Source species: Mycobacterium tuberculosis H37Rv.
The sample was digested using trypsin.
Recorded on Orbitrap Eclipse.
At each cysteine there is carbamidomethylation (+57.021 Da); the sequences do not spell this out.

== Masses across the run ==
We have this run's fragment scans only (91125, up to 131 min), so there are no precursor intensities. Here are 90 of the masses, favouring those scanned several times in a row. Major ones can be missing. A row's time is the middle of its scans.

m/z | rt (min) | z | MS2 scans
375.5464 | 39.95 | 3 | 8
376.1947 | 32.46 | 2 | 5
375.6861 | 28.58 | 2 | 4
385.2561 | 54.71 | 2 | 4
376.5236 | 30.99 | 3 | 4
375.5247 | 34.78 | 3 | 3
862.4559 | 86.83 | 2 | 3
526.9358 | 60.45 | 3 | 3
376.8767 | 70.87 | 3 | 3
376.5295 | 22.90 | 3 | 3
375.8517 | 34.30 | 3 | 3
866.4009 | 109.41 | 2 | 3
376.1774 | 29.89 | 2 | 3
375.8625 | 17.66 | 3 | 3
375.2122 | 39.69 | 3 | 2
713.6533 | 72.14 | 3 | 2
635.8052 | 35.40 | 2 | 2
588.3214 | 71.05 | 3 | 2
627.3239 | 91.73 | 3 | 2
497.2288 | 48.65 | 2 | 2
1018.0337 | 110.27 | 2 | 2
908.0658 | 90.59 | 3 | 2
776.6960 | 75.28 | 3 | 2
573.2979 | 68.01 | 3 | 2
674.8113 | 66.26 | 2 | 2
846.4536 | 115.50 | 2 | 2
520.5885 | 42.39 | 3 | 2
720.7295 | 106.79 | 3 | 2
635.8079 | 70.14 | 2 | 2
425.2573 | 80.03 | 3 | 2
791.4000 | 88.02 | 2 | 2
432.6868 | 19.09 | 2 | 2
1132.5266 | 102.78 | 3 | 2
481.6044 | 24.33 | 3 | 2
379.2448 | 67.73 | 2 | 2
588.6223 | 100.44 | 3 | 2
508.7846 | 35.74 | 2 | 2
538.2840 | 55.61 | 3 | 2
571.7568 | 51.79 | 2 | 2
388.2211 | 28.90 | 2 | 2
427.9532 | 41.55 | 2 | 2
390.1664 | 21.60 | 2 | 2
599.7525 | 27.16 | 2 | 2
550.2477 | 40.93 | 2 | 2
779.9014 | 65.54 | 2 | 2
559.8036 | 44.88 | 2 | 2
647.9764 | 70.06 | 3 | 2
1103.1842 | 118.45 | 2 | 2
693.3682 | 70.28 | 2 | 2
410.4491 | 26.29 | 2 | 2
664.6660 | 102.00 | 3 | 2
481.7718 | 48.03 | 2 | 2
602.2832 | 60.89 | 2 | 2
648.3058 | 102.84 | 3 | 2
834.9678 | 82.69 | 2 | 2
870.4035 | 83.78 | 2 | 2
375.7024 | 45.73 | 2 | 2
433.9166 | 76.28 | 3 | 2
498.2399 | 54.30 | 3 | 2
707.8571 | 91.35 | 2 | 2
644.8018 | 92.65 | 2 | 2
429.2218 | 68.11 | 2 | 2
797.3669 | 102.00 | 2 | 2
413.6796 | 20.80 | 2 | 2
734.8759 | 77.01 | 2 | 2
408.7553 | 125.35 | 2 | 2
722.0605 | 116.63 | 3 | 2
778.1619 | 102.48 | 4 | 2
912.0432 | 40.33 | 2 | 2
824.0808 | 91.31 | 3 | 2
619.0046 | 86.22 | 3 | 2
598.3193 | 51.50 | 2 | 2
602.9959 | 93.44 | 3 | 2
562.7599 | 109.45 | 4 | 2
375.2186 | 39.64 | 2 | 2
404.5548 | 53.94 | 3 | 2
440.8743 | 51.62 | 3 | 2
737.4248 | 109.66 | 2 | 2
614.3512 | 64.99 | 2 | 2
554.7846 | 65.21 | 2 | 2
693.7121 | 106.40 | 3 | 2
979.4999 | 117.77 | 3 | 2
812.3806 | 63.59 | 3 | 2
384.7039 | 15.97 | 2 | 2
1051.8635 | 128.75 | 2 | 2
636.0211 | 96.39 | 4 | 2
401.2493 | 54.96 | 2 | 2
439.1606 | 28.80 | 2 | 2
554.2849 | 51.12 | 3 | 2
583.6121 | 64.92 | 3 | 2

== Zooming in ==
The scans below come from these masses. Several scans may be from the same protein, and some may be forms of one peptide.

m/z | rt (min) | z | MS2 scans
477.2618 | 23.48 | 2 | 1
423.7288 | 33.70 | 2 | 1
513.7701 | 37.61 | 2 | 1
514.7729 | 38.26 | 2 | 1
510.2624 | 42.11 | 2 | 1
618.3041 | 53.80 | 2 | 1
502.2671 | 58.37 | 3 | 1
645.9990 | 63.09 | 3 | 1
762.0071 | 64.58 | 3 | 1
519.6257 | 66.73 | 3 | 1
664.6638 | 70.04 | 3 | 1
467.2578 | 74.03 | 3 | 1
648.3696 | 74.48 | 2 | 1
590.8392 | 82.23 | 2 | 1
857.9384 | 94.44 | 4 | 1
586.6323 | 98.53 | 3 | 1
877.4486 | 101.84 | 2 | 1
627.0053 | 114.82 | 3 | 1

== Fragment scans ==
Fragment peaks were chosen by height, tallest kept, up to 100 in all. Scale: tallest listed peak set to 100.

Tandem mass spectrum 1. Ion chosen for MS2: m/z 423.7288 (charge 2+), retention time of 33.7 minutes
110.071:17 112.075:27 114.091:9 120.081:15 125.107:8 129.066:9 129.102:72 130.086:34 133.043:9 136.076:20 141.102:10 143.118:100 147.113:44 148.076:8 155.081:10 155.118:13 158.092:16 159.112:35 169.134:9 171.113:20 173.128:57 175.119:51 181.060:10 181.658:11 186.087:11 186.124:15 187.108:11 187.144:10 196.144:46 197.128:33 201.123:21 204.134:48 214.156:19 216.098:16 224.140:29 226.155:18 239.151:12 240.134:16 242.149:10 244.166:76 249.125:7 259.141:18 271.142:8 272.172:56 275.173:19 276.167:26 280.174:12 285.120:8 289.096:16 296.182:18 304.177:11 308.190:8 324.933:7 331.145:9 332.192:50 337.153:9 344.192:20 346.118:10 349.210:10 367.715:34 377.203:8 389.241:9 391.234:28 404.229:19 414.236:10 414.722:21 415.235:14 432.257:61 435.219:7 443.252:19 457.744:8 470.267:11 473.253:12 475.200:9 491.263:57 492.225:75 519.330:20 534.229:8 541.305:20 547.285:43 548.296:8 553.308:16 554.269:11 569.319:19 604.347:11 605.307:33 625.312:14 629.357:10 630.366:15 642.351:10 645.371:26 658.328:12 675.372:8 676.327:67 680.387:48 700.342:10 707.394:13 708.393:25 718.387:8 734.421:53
Best hit: QLICGAGK
Certainty: 0.99
Source protein: Pup--protein ligase (pafA, P9WNU7)
Ion assignments: 129.102: y_1-H2O; 130.086: y_1-NH3; 133.043: immonium C(cam); 147.113: y_1; 186.124: y_2-H2O; 187.108: y_2-NH3; 204.134: y_2; 214.156: a_2; 224.140: b_2-H2O; 242.149: b_2; 275.173: y_3; 332.192: y_4; 414.722: parent-H2O 2+; 475.200: y_5-NH3; 492.225: y_5; 554.269: b_5-H2O; 605.307: y_6; 625.312: b_6-H2O; 700.342: b_7; 718.387: y_7

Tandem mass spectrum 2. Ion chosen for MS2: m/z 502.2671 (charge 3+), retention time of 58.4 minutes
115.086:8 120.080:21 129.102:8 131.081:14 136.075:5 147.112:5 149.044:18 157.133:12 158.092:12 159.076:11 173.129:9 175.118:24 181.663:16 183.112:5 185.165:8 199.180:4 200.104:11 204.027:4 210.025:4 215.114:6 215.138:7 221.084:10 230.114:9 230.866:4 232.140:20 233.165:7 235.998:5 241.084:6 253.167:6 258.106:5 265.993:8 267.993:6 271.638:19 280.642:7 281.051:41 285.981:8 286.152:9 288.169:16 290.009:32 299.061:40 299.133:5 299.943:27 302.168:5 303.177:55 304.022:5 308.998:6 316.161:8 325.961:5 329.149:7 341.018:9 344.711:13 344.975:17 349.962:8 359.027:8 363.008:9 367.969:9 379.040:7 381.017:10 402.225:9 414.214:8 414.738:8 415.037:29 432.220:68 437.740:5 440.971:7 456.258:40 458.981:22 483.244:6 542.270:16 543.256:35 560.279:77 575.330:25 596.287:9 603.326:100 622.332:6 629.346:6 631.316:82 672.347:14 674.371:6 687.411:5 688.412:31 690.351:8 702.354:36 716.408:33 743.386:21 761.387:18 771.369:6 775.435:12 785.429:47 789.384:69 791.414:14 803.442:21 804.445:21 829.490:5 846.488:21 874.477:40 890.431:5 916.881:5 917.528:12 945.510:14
Best hit: LRGEFISAAQEAGR
Certainty: 0.99
Source protein: Pup--protein ligase (pafA, P9WNU7)
Ion assignments: 120.080: immonium F; 131.081: int. SA-CO; 158.092: y_1-NH3; 159.076: int. SA; 175.118: y_1; 200.104: int. AQ; 215.114: y_2-NH3; 230.114: int. SAA; 232.140: y_2; 253.167: b_2-NH3; 258.106: int. QE; 271.638: y_5-H2O 2+; 280.642: y_5 2+; 286.152: y_3-NH3; 302.168: b_5 2+; 303.177: y_3; 316.161: y_6 2+; 402.225: b_7 2+; 414.214: y_4-H2O; 432.220: y_4; 437.740: b_8 2+; 456.258: b_4; 542.270: y_5-H2O; 543.256: y_5-NH3; 560.279: y_5; 575.330: a_5; 603.326: b_5; 631.316: y_6; 688.412: a_6; 702.354: y_7; 716.408: b_6; 771.369: y_8-H2O; 785.429: b_7-H2O; 789.384: y_8; 803.442: b_7; 804.445: b_7 isotope; 846.488: a_8; 874.477: b_8; 945.510: b_9

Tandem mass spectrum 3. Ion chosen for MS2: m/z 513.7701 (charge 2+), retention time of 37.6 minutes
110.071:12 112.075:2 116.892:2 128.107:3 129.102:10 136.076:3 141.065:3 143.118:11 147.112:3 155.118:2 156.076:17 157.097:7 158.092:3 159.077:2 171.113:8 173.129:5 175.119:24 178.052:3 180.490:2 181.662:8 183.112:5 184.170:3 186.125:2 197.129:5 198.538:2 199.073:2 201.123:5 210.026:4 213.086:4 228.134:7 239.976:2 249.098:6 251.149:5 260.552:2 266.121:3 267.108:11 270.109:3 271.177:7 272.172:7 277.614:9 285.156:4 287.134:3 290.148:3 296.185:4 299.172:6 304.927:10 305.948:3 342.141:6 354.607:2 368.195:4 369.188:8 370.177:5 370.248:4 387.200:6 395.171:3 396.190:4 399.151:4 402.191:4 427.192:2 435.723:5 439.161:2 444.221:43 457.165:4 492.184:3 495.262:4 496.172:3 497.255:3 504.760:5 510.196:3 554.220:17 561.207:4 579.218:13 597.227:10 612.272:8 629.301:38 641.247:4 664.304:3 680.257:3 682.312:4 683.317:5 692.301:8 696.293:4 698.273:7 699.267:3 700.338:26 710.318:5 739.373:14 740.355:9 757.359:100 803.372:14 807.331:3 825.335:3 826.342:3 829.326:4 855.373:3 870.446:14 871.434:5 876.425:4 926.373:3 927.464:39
Best hit: VGLGANAGPDR
Certainty: 0.99
Source protein: Steroid 3-ketoacyl-CoA thiolase (fadA5, I6XHI4)
Ion assignments: 129.102: a_2; 143.118: int. GL-CO; 157.097: b_2; 158.092: y_1-NH3; 171.113: int. GL; 175.119: y_1; 213.086: int. PD; 228.134: int. GLG; 270.109: int. GPD; 290.148: y_2; 299.172: int. GLGA; 369.188: y_3-H2O; 370.177: y_3-NH3; 387.200: y_3; 427.192: y_4-NH3; 435.723: y_9 2+; 444.221: y_4; 495.262: b_6-NH3; 497.255: y_5-H2O; 504.760: parent-H2O 2+; 612.272: y_6-NH3; 629.301: y_6; 683.317: y_7-NH3; 700.338: y_7; 757.359: y_8; 870.446: y_9; 927.464: y_10
Another precursor seems to contribute: EHQDSIMGSPDGEH/3 at m/z 513.54, with 156.076: y_1; 267.108: b_2; 342.141: y_3; 395.171: b_3; 457.165: y_4; 510.196: b_4; 554.220: y_5; 597.227: b_5; 698.273: y_7

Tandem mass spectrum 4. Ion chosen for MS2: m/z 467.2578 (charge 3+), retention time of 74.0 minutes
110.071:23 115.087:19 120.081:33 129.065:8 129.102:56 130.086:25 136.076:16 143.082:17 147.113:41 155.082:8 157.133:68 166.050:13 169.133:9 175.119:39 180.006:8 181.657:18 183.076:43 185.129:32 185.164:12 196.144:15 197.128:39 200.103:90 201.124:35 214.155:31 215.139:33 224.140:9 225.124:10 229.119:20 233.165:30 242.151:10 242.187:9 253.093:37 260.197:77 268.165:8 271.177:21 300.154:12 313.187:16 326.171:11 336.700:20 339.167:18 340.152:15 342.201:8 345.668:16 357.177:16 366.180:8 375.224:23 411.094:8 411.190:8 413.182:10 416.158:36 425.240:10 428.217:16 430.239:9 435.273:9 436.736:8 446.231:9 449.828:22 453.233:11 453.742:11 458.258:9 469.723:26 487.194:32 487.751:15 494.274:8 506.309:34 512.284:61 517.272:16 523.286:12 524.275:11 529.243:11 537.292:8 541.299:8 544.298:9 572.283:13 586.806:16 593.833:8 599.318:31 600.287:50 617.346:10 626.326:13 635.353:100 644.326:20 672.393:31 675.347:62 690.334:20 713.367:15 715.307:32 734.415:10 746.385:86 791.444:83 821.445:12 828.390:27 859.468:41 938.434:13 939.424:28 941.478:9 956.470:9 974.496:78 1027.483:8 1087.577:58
Best hit: IAQLDLAYHDIK
Certainty: 0.99
Source protein: Pup--protein ligase (pafA, P9WNU7)
Ion assignments: 110.071: immonium H; 129.102: y_1-H2O; 130.086: y_1-NH3; 136.076: immonium Y; 147.113: y_1; 157.133: a_2; 185.129: b_2; 242.187: y_2-H2O; 260.197: y_2; 300.154: int. DLA; 313.187: b_3; 342.201: int. LDL; 357.177: int. QLD; 366.180: int. HDI; 375.224: y_3; 416.158: int. YHD; 428.217: int. AQLD; 430.239: y_7 2+; 487.194: int. AYHD; 487.751: y_8 2+; 494.274: y_4-H2O; 512.284: y_4; 523.286: b_5-H2O; 524.275: b_5-NH3; 529.243: int. YHDI; 541.299: b_5; 544.298: y_9 2+; 599.318: y_10-H2O 2+; 675.347: y_5; 746.385: y_6; 859.468: y_7; 974.496: y_8; 1087.577: y_9

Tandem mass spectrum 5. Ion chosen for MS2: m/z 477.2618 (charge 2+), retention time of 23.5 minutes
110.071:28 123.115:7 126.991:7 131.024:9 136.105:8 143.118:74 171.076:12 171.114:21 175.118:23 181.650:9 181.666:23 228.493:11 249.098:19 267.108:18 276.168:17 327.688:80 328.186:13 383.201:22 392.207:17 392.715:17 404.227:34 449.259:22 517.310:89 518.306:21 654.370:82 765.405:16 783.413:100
Best hit: AVEHLQTR
Certainty: 0.99
Source protein: Pup--protein ligase (pafA, P9WNU7)
Ion assignments: 110.071: immonium H; 143.118: a_2; 171.114: b_2; 175.118: y_1; 249.098: int. EH-H2O; 267.108: int. EH; 276.168: y_2; 327.688: y_5 2+; 383.201: y_6-H2O 2+; 392.207: y_6 2+; 404.227: y_3; 517.310: y_4; 654.370: y_5; 765.405: y_6-H2O; 783.413: y_6

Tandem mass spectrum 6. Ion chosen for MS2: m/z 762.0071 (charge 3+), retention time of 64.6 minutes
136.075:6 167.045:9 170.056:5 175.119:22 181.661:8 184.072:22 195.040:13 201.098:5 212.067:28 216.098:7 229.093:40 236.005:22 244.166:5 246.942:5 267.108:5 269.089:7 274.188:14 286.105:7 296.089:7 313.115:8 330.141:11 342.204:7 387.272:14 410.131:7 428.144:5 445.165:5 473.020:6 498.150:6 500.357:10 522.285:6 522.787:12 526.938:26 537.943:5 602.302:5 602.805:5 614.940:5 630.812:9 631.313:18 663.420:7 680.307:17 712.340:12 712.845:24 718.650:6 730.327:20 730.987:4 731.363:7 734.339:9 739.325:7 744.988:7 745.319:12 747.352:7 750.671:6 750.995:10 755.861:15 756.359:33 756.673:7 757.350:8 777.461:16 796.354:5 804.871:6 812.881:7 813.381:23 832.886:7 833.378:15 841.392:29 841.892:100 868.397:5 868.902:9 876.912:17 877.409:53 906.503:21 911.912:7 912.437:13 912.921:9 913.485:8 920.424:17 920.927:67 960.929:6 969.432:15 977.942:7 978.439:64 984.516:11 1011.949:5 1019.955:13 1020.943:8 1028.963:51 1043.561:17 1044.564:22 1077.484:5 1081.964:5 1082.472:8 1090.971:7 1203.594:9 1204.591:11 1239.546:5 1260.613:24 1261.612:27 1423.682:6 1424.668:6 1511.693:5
Best hit: NNTDSAGNSYGCHENYLIVR
Certainty: 0.99
Source protein: Pup--protein ligase (pafA, P9WNU7)
Ion assignments: 136.075: immonium Y; 175.119: y_1; 201.098: a_2; 212.067: b_2-NH3; 216.098: int. SAG; 229.093: b_2; 274.188: y_2; 313.115: b_3-NH3; 330.141: b_3; 387.272: y_3; 428.144: b_4-NH3; 445.165: b_4; 500.357: y_4; 522.285: y_8 2+; 602.302: y_9 2+; 602.805: y_9 2+ isotope; 630.812: y_10 2+; 663.420: y_5; 712.340: y_11 2+; 747.352: y_12-NH3 2+; 755.861: y_12 2+; 777.461: y_6; 812.881: y_13 2+; 832.886: y_14-NH3 2+; 841.392: y_14 2+; 868.397: y_15-NH3 2+; 868.902: y_15-NH3 2+ isotope; 876.912: y_15 2+; 906.503: y_7; 911.912: y_16-NH3 2+; 920.424: y_16 2+; 969.432: y_17-NH3 2+; 977.942: y_17 2+; 1019.955: y_18-NH3 2+; 1043.561: y_8; 1044.564: y_8 isotope; 1203.594: y_9; 1204.591: y_9 isotope; 1260.613: y_10; 1261.612: y_10 isotope; 1423.682: y_11

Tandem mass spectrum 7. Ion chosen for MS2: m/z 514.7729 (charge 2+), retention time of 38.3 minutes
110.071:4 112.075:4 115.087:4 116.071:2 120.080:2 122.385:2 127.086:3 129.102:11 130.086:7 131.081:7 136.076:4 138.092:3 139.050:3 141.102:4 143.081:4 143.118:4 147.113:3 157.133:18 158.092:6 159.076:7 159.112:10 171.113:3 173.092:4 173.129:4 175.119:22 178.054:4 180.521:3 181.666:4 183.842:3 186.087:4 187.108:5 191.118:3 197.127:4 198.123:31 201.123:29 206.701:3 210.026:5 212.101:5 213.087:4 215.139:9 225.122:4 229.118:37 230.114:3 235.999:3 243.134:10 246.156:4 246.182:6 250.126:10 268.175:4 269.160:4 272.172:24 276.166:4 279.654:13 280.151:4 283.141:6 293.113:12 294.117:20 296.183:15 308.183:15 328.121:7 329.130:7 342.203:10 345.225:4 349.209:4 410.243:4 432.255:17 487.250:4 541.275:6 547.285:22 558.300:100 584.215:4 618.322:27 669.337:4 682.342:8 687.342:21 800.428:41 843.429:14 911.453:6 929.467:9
Best hit: VELEPGQTR
Certainty: 0.99
Source protein: Probable beta-glucosidase BglS (Gentiobiase) (Cellobiase) (Beta-D-glucoside glucohydrolase) (bglS, O07430)
Ion assignments: 158.092: y_1-NH3; 175.119: y_1; 201.123: a_2; 229.118: b_2; 276.166: y_2; 279.654: y_5 2+; 283.141: int. PGQ; 342.203: b_3; 541.275: y_5-NH3; 558.300: y_5; 669.337: y_6-H2O; 687.342: y_6; 800.428: y_7; 911.453: y_8-H2O; 929.467: y_8

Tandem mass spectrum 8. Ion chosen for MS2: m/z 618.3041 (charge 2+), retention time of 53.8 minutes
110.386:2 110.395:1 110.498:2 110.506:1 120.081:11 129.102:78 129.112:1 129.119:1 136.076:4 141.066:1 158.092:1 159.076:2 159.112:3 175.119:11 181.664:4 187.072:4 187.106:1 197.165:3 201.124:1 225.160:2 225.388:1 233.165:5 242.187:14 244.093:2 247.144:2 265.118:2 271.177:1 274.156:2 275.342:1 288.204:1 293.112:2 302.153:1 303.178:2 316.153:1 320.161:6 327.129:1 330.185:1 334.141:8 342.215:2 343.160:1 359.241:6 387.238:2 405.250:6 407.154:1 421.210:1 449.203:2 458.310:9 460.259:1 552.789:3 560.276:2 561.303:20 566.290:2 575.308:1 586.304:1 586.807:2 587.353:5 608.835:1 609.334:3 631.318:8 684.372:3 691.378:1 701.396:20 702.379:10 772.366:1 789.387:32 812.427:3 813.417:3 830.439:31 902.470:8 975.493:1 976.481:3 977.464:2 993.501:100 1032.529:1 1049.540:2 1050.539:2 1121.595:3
Against scan 2, the neutral mass is about 269.19 Da lighter. The peaks in common include that scan's y_1, y_3, y_5, y_6 and y_8. Shifted by that mass: that scan's b_4 to 187.072 (b_2 here), b_5 to 334.141 (b_3 here).
Best hit: GEFISAAQEAGR
Certainty: 0.99
Source protein: Pup--protein ligase (pafA, P9WNU7)
Ion assignments: 120.081: immonium F; 158.092: y_1-NH3; 159.076: a_2; 175.119: y_1; 187.072: b_2; 303.178: y_3; 334.141: b_3; 560.276: y_5; 631.318: y_6; 772.366: y_8-NH3; 789.387: y_8; 902.470: y_9; 1049.540: y_10; 1050.539: y_10 isotope

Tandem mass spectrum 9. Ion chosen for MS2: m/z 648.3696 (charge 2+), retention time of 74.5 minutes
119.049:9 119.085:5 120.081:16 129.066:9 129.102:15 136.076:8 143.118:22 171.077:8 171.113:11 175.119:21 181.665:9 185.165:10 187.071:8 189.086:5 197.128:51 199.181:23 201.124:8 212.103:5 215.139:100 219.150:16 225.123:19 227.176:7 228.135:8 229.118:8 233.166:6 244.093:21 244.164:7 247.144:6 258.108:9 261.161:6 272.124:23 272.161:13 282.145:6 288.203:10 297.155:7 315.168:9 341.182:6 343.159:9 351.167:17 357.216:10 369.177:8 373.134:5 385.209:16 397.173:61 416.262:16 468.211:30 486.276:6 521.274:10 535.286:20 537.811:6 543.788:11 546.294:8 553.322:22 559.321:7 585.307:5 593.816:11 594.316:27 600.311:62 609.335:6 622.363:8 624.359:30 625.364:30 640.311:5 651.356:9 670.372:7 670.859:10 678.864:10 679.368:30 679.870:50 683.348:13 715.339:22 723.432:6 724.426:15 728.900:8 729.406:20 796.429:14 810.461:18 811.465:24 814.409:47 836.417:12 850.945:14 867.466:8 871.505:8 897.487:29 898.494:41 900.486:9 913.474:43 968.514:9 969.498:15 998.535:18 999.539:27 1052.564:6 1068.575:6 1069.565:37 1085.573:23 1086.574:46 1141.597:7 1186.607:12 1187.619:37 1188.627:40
Best hit: LITTALHELER
Certainty: 0.90
Source protein: Steroid 3-ketoacyl-CoA thiolase (fadA5, I6XHI4)
Ion assignments: 175.119: y_1; 199.181: a_2; 227.176: b_2; 535.286: y_9 2+; 546.294: y_4; 683.348: y_5; 796.429: y_6; 867.466: y_7; 968.514: y_8; 1069.565: y_9
Another precursor seems to contribute: EIGDAVGLTSTSSVAHQLR/3 at m/z 647.67, with 288.203: y_2; 416.262: y_3; 553.322: y_4; 624.359: y_5; 810.461: y_7; 897.487: y_8; 998.535: y_9; 1085.573: y_10

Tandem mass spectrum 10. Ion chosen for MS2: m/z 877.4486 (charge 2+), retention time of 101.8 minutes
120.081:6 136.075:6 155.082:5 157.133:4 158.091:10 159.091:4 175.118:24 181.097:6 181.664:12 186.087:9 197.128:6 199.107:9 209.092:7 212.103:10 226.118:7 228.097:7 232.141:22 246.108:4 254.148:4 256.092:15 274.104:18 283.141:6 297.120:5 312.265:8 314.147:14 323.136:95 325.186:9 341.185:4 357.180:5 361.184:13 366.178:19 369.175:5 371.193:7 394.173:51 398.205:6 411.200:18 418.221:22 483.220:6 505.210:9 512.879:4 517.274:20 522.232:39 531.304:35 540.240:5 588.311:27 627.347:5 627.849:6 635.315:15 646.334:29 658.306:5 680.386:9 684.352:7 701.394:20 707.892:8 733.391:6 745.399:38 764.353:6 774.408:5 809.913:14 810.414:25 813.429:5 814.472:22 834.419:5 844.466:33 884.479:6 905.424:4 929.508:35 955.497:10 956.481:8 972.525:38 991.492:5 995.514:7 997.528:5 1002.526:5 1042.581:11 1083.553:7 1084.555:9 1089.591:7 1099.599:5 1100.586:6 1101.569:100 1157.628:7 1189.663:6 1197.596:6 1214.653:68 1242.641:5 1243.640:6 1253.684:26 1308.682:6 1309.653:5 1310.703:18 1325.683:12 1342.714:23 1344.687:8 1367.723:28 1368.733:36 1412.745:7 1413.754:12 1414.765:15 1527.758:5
Best hit: EPNAQIEQVVDLWGR
Certainty: 0.99
Source protein: Pup--protein ligase (pafA, P9WNU7)
Ion assignments: 158.091: y_1-NH3; 159.091: immonium W; 175.118: y_1; 186.087: int. NA; 199.107: a_2; 209.092: b_2-H2O; 212.103: int. PN; 232.141: y_2; 283.141: int. PNA; 314.147: int. NAQ; 323.136: b_3-H2O; 371.193: int. QIE; 394.173: b_4-H2O; 411.200: int. PNAQ; 418.221: y_3; 522.232: b_5-H2O; 531.304: y_4; 540.240: b_5; 635.315: b_6-H2O; 646.334: y_5; 745.399: y_6; 764.353: b_7-H2O; 844.466: y_7; 955.497: y_8-NH3; 972.525: y_8; 991.492: b_9-H2O; 1083.553: y_9-H2O; 1101.569: y_9; 1214.653: y_10; 1325.683: y_11-NH3; 1342.714: y_11; 1413.754: y_12; 1414.765: y_12 isotope

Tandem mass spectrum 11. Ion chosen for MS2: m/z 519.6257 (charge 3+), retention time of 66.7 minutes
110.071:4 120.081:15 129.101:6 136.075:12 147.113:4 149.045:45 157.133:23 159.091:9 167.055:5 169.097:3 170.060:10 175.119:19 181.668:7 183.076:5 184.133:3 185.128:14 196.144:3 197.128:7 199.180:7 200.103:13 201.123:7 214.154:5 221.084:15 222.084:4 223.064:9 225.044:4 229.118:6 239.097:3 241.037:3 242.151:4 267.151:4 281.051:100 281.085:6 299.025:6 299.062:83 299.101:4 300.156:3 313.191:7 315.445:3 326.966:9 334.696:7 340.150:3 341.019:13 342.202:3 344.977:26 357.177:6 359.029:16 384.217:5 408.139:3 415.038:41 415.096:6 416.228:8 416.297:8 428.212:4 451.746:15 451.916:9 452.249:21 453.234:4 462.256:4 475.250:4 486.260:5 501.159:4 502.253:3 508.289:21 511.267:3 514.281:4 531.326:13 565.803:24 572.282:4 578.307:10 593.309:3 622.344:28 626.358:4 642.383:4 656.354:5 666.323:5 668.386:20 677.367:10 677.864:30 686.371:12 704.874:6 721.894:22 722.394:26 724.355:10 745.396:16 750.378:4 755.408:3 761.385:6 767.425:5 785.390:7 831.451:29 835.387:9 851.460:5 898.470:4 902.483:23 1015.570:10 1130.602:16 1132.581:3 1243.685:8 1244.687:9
Best hit: IAQLDLAYHDIKR via the M+1 peak
Certainty: 0.99
Source protein: Pup--protein ligase (pafA, P9WNU7)
Ion assignments: 110.071: immonium H; 136.075: immonium Y; 157.133: a_2; 175.119: y_1; 185.128: b_2; 300.156: int. DLA; 313.191: b_3; 334.696: y_5 2+; 342.202: int. LDL; 357.177: int. QLD; 416.228: y_6 2+; 416.297: y_3; 428.212: int. AQLD; 451.746: y_7 2+; 452.249: y_7 2+ isotope; 508.289: y_8 2+; 531.326: y_4; 565.803: y_9 2+; 622.344: y_10 2+; 668.386: y_5; 677.367: y_11-H2O 2+; 677.864: y_11-NH3 2+; 686.371: y_11 2+; 721.894: y_12 2+; 722.394: y_12 2+ isotope; 831.451: y_6; 902.483: y_7; 1015.570: y_8; 1130.602: y_9; 1243.685: y_10; 1244.687: y_10 isotope

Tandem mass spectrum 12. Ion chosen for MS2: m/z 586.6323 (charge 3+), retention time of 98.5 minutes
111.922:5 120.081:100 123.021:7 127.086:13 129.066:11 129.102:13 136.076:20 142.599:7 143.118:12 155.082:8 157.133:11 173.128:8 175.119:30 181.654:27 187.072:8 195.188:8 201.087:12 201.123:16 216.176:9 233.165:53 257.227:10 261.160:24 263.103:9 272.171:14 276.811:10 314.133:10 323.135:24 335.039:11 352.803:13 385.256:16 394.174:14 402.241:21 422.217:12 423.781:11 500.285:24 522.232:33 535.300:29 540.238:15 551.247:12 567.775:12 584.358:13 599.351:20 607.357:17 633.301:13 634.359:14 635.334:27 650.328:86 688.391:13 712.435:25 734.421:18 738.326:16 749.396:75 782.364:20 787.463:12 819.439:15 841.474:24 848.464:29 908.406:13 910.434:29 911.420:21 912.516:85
Compared with scan 10, this peptide measures about 3.99 Da heavier. Recurring here: scan 10's b_5 and y_1. Moved by the same mass: that scan's y_3 to 422.217, y_4 to 535.300, y_5 to 650.328, y_6 to 749.396, y_7 to 848.464.
Best hit: EPNAQIEQVVDLW(kyn)GR
Certainty: 0.85
Source protein: Pup--protein ligase (pafA, P9WNU7)
Ion assignments: 175.119: y_1; 323.135: b_3-H2O; 394.174: b_4-H2O; 422.217: y_3; 522.232: b_5-H2O; 535.300: y_4; 540.238: b_5; 633.301: y_5-NH3; 650.328: y_5; 749.396: y_6; 782.364: b_7; 848.464: y_7; 910.434: b_8

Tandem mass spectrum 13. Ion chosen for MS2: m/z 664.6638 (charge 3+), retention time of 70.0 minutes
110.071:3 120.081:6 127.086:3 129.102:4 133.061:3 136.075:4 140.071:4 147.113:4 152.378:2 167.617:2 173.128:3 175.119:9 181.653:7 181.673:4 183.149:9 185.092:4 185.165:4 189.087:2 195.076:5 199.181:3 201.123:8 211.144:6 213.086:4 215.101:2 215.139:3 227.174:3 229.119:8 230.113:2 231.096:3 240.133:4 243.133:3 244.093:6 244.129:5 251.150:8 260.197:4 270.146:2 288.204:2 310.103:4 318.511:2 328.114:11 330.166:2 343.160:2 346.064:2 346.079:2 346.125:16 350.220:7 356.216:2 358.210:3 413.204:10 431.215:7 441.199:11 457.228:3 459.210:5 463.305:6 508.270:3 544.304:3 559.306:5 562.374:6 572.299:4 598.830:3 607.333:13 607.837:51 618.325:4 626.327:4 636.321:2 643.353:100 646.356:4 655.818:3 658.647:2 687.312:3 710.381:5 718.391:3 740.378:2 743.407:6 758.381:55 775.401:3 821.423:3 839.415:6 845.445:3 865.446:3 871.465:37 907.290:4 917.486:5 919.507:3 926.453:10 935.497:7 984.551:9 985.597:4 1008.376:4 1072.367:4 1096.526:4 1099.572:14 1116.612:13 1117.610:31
Best hit: LHVIVGDSNMSETTTM(ox)LK
Certainty: 0.90
Source protein: Pup--protein ligase (pafA, P9WNU7)
Ion assignments: 110.071: immonium H; 129.102: y_1-H2O; 147.113: y_1; 251.150: b_2; 260.197: y_2; 350.220: b_3; 463.305: b_4; 562.374: b_5; 687.312: y_12 2+; 710.381: y_6; 821.423: y_7-H2O; 839.415: y_7; 917.486: b_9-H2O; 926.453: y_8; 935.497: b_9
Another precursor seems to contribute: ETDLLDPANSVR/2 at m/z 665.34, with 175.119: y_1; 231.096: b_2; 346.125: b_3; 459.210: b_4; 643.353: y_6; 758.381: y_7; 871.465: y_8; 984.551: y_9; 1099.572: y_10

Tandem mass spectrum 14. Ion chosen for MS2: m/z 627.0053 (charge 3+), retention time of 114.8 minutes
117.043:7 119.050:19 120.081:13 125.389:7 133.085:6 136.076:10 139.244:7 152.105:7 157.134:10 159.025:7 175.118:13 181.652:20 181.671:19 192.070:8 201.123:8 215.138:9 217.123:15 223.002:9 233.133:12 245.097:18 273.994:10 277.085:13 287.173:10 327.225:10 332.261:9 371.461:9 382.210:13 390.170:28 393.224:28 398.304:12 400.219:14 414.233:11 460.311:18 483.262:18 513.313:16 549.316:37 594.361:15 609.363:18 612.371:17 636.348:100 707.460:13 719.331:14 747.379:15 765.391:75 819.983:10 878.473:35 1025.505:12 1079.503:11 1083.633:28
Best hit: VGTAALVLEM(ox)IESGVAFR
Certainty: 0.99
Source protein: Pup--protein ligase (pafA, P9WNU7)
Ion assignments: 120.081: immonium F; 175.118: y_1; 277.085: int. EM(ox); 382.210: b_5-H2O; 390.170: int. LEM(ox); 393.224: y_3; 400.219: b_5; 549.316: y_5; 594.361: b_7-H2O; 612.371: b_7; 636.348: y_6; 747.379: y_7-H2O; 765.391: y_7; 878.473: y_8; 1025.505: y_9

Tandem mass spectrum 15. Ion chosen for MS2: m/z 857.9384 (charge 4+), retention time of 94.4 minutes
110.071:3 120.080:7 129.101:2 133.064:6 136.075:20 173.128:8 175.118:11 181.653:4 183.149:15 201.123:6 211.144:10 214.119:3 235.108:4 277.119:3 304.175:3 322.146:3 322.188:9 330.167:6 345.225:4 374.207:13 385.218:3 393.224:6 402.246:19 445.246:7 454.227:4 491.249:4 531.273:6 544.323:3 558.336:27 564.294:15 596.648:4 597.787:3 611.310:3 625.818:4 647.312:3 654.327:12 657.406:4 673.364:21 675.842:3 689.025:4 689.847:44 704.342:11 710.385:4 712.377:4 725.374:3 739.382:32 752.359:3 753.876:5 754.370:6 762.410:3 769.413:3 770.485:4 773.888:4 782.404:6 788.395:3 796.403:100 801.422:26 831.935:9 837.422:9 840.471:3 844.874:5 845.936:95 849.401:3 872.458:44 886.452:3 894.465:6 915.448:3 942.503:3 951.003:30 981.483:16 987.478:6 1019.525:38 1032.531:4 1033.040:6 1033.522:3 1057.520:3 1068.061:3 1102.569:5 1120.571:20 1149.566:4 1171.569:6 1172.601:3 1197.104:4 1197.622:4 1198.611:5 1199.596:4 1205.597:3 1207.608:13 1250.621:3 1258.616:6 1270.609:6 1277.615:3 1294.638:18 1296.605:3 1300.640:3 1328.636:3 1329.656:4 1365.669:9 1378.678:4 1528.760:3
Best hit: AIHAGYRPDPATGAVNVPIYASSTFAQDGVGGLR
Certainty: 0.99
Source protein: Cystathionine gamma-synthase (metB, P9WGB7)
Ion assignments: 110.071: immonium H; 120.080: immonium F; 136.075: immonium Y; 175.118: y_1; 183.149: int. PI-CO; 211.144: int. PI; 214.119: int. VN; 235.108: int. YA; 304.175: b_3-H2O; 322.188: b_3; 345.225: y_3; 374.207: int. PIY; 385.218: y_4-NH3; 393.224: b_4; 402.246: y_4; 445.246: int. PIYA; 491.249: b_9 2+; 531.273: b_16 3+; 558.336: y_6; 564.294: b_17 3+; 596.648: b_18 3+; 625.818: b_12 2+; 654.327: b_13 2+; 673.364: y_7; 689.847: b_14 2+; 712.377: b_21 3+; 739.382: b_15 2+; 769.413: b_7; 796.403: b_16 2+; 801.422: y_8; 837.422: b_17-NH3 2+; 845.936: b_17 2+; 872.458: y_9; 894.465: b_18 2+; 951.003: b_19 2+; 981.483: b_9; 1019.525: y_10; 1032.531: b_20 2+; 1033.040: b_20 2+ isotope; 1068.061: b_21 2+; 1102.569: y_11-H2O; 1120.571: y_11; 1197.104: b_24-NH3 2+; 1207.608: y_12; 1250.621: b_12; 1277.615: y_13-NH3; 1294.638: y_13; 1365.669: y_14; 1378.678: b_14

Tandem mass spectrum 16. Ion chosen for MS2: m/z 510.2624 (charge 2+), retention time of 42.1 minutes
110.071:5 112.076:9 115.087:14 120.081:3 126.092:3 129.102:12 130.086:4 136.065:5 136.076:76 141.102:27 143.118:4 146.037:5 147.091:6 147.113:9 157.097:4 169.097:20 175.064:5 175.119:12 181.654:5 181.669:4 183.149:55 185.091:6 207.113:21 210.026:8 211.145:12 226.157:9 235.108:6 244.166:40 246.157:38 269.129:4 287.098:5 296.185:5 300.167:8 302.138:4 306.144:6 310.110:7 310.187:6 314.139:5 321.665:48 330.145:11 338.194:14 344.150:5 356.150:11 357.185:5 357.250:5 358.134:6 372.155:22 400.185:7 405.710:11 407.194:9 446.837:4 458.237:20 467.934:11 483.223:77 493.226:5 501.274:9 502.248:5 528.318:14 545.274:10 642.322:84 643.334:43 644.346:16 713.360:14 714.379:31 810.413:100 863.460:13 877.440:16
Best hit: AAYADGNLPK
Certainty: 0.99
Source protein: Probable beta-glucosidase BglS (Gentiobiase) (Cellobiase) (Beta-D-glucoside glucohydrolase) (bglS, O07430)
Ion assignments: 115.087: a_2; 129.102: y_1-H2O; 130.086: y_1-NH3; 136.076: immonium Y; 147.113: y_1; 226.157: y_2-H2O; 244.166: y_2; 287.098: int. DGN; 306.144: b_3; 357.250: y_3; 358.134: int. ADGN; 400.185: int. DGNL; 528.318: y_5; 643.334: y_6; 714.379: y_7; 877.440: y_8
Another precursor seems to contribute: PIPAPSPDAR/2 at m/z 510.78, with 175.119: y_1; 211.145: b_2; 246.157: y_2; 458.237: y_4; 642.322: y_6; 713.360: y_7; 810.413: y_8

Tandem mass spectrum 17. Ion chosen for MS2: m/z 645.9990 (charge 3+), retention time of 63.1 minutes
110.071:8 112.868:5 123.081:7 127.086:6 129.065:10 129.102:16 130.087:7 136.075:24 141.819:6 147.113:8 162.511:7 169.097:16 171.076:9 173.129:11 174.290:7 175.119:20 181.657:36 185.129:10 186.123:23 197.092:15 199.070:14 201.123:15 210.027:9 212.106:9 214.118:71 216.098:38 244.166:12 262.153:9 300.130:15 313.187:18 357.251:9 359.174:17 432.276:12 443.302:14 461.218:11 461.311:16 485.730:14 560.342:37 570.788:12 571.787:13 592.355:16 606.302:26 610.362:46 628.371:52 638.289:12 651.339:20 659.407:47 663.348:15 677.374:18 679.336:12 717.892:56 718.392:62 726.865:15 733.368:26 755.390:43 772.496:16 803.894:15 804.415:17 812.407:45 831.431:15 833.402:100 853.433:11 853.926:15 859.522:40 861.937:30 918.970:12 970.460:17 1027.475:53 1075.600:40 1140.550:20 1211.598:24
Best hit: VNVNGGAIALGHPVGCTGSR
Certainty: 0.99
Source protein: Steroid 3-ketoacyl-CoA thiolase (fadA5, I6XHI4)
Ion assignments: 110.071: immonium H; 175.119: y_1; 186.123: a_2; 197.092: b_2-NH3; 214.118: b_2; 262.153: y_2; 300.130: int. NGGA; 313.187: b_3; 485.730: y_9 2+; 570.788: y_11 2+; 606.302: y_12 2+; 726.865: y_15 2+; 755.390: y_16 2+; 803.894: y_17-NH3 2+; 812.407: y_17 2+; 833.402: y_8; 853.433: y_18-NH3 2+; 861.937: y_18 2+; 918.970: y_19 2+; 970.460: y_9; 1027.475: y_10; 1140.550: y_11; 1211.598: y_12
Another precursor seems to contribute: TNSESIVGAATLK/2 at m/z 645.85, with 147.113: y_1; 216.098: b_2; 560.342: y_6; 659.407: y_7; 772.496: y_8; 859.522: y_9; 1075.600: y_11

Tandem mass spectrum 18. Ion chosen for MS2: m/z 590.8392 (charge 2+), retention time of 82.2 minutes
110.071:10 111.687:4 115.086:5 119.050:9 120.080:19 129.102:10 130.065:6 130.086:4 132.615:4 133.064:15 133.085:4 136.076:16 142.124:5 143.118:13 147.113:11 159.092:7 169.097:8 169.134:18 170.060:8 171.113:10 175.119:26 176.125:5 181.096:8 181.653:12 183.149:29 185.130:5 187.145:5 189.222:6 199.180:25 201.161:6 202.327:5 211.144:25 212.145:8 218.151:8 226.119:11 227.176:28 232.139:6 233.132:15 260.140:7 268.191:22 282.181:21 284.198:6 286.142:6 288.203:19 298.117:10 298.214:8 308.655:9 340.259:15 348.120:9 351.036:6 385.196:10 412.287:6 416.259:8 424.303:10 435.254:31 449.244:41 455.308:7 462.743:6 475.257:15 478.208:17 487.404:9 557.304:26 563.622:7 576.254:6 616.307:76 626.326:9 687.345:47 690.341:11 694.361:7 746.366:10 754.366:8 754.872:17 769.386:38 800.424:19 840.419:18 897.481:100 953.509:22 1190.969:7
Best hit: GLLPLAPESAGR
Certainty: 0.99
Source protein: Probable beta-glucosidase BglS (Gentiobiase) (Cellobiase) (Beta-D-glucoside glucohydrolase) (bglS, O07430)
Ion assignments: 143.118: a_2; 171.113: b_2; 175.119: y_1; 232.139: y_2; 282.181: int. PLA; 284.198: b_3; 308.655: y_6 2+; 449.244: y_9 2+; 616.307: y_6; 687.345: y_7; 800.424: y_8; 897.481: y_9

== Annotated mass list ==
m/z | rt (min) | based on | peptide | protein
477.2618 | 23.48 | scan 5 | AVEHLQTR | pafA
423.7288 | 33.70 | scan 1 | QLICGAGK | pafA
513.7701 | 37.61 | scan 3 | VGLGANAGPDR | fadA5
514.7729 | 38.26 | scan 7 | VELEPGQTR | bglS
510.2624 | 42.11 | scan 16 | AAYADGNLPK | bglS
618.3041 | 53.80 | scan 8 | GEFISAAQEAGR | pafA
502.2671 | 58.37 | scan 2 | LRGEFISAAQEAGR | pafA
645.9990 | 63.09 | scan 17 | VNVNGGAIALGHPVGCTGSR | fadA5
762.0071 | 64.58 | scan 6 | NNTDSAGNSYGCHENYLIVR | pafA
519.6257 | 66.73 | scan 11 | IAQLDLAYHDIKR via the M+1 peak | pafA
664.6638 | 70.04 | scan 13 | LHVIVGDSNMSETTTM(ox)LK | pafA
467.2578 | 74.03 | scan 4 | IAQLDLAYHDIK | pafA
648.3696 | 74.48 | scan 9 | LITTALHELER | fadA5
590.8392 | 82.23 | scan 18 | GLLPLAPESAGR | bglS
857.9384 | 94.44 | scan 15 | AIHAGYRPDPATGAVNVPIYASSTFAQDGVGGLR | metB
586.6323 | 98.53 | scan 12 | EPNAQIEQVVDLW(kyn)GR | pafA
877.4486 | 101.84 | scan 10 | EPNAQIEQVVDLWGR | pafA
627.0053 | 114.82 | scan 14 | VGTAALVLEM(ox)IESGVAFR | pafA

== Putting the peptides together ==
- Scans 1, 2, 4, 5, 6, 8, 10, 11, 12, 13 and 14: 10 peptides of Pup--protein ligase (pafA, P9WNU7). These scans cover residues 111-130, 149-156, 206-241, 286-308, 350-362 and 400-413 of its 452 residues.
- Scans 3, 9 and 17: 3 peptides of Steroid 3-ketoacyl-CoA thiolase (fadA5, I6XHI4). These scans cover residues 126-136 and 336-366 of its 391 residues.
- Scans 7, 16 and 18: 3 peptides of Probable beta-glucosidase BglS (Gentiobiase) (Cellobiase) (Beta-D-glucoside glucohydrolase) (bglS, O07430). These scans cover residues 271-280, 332-343 and 629-637 of its 691 residues.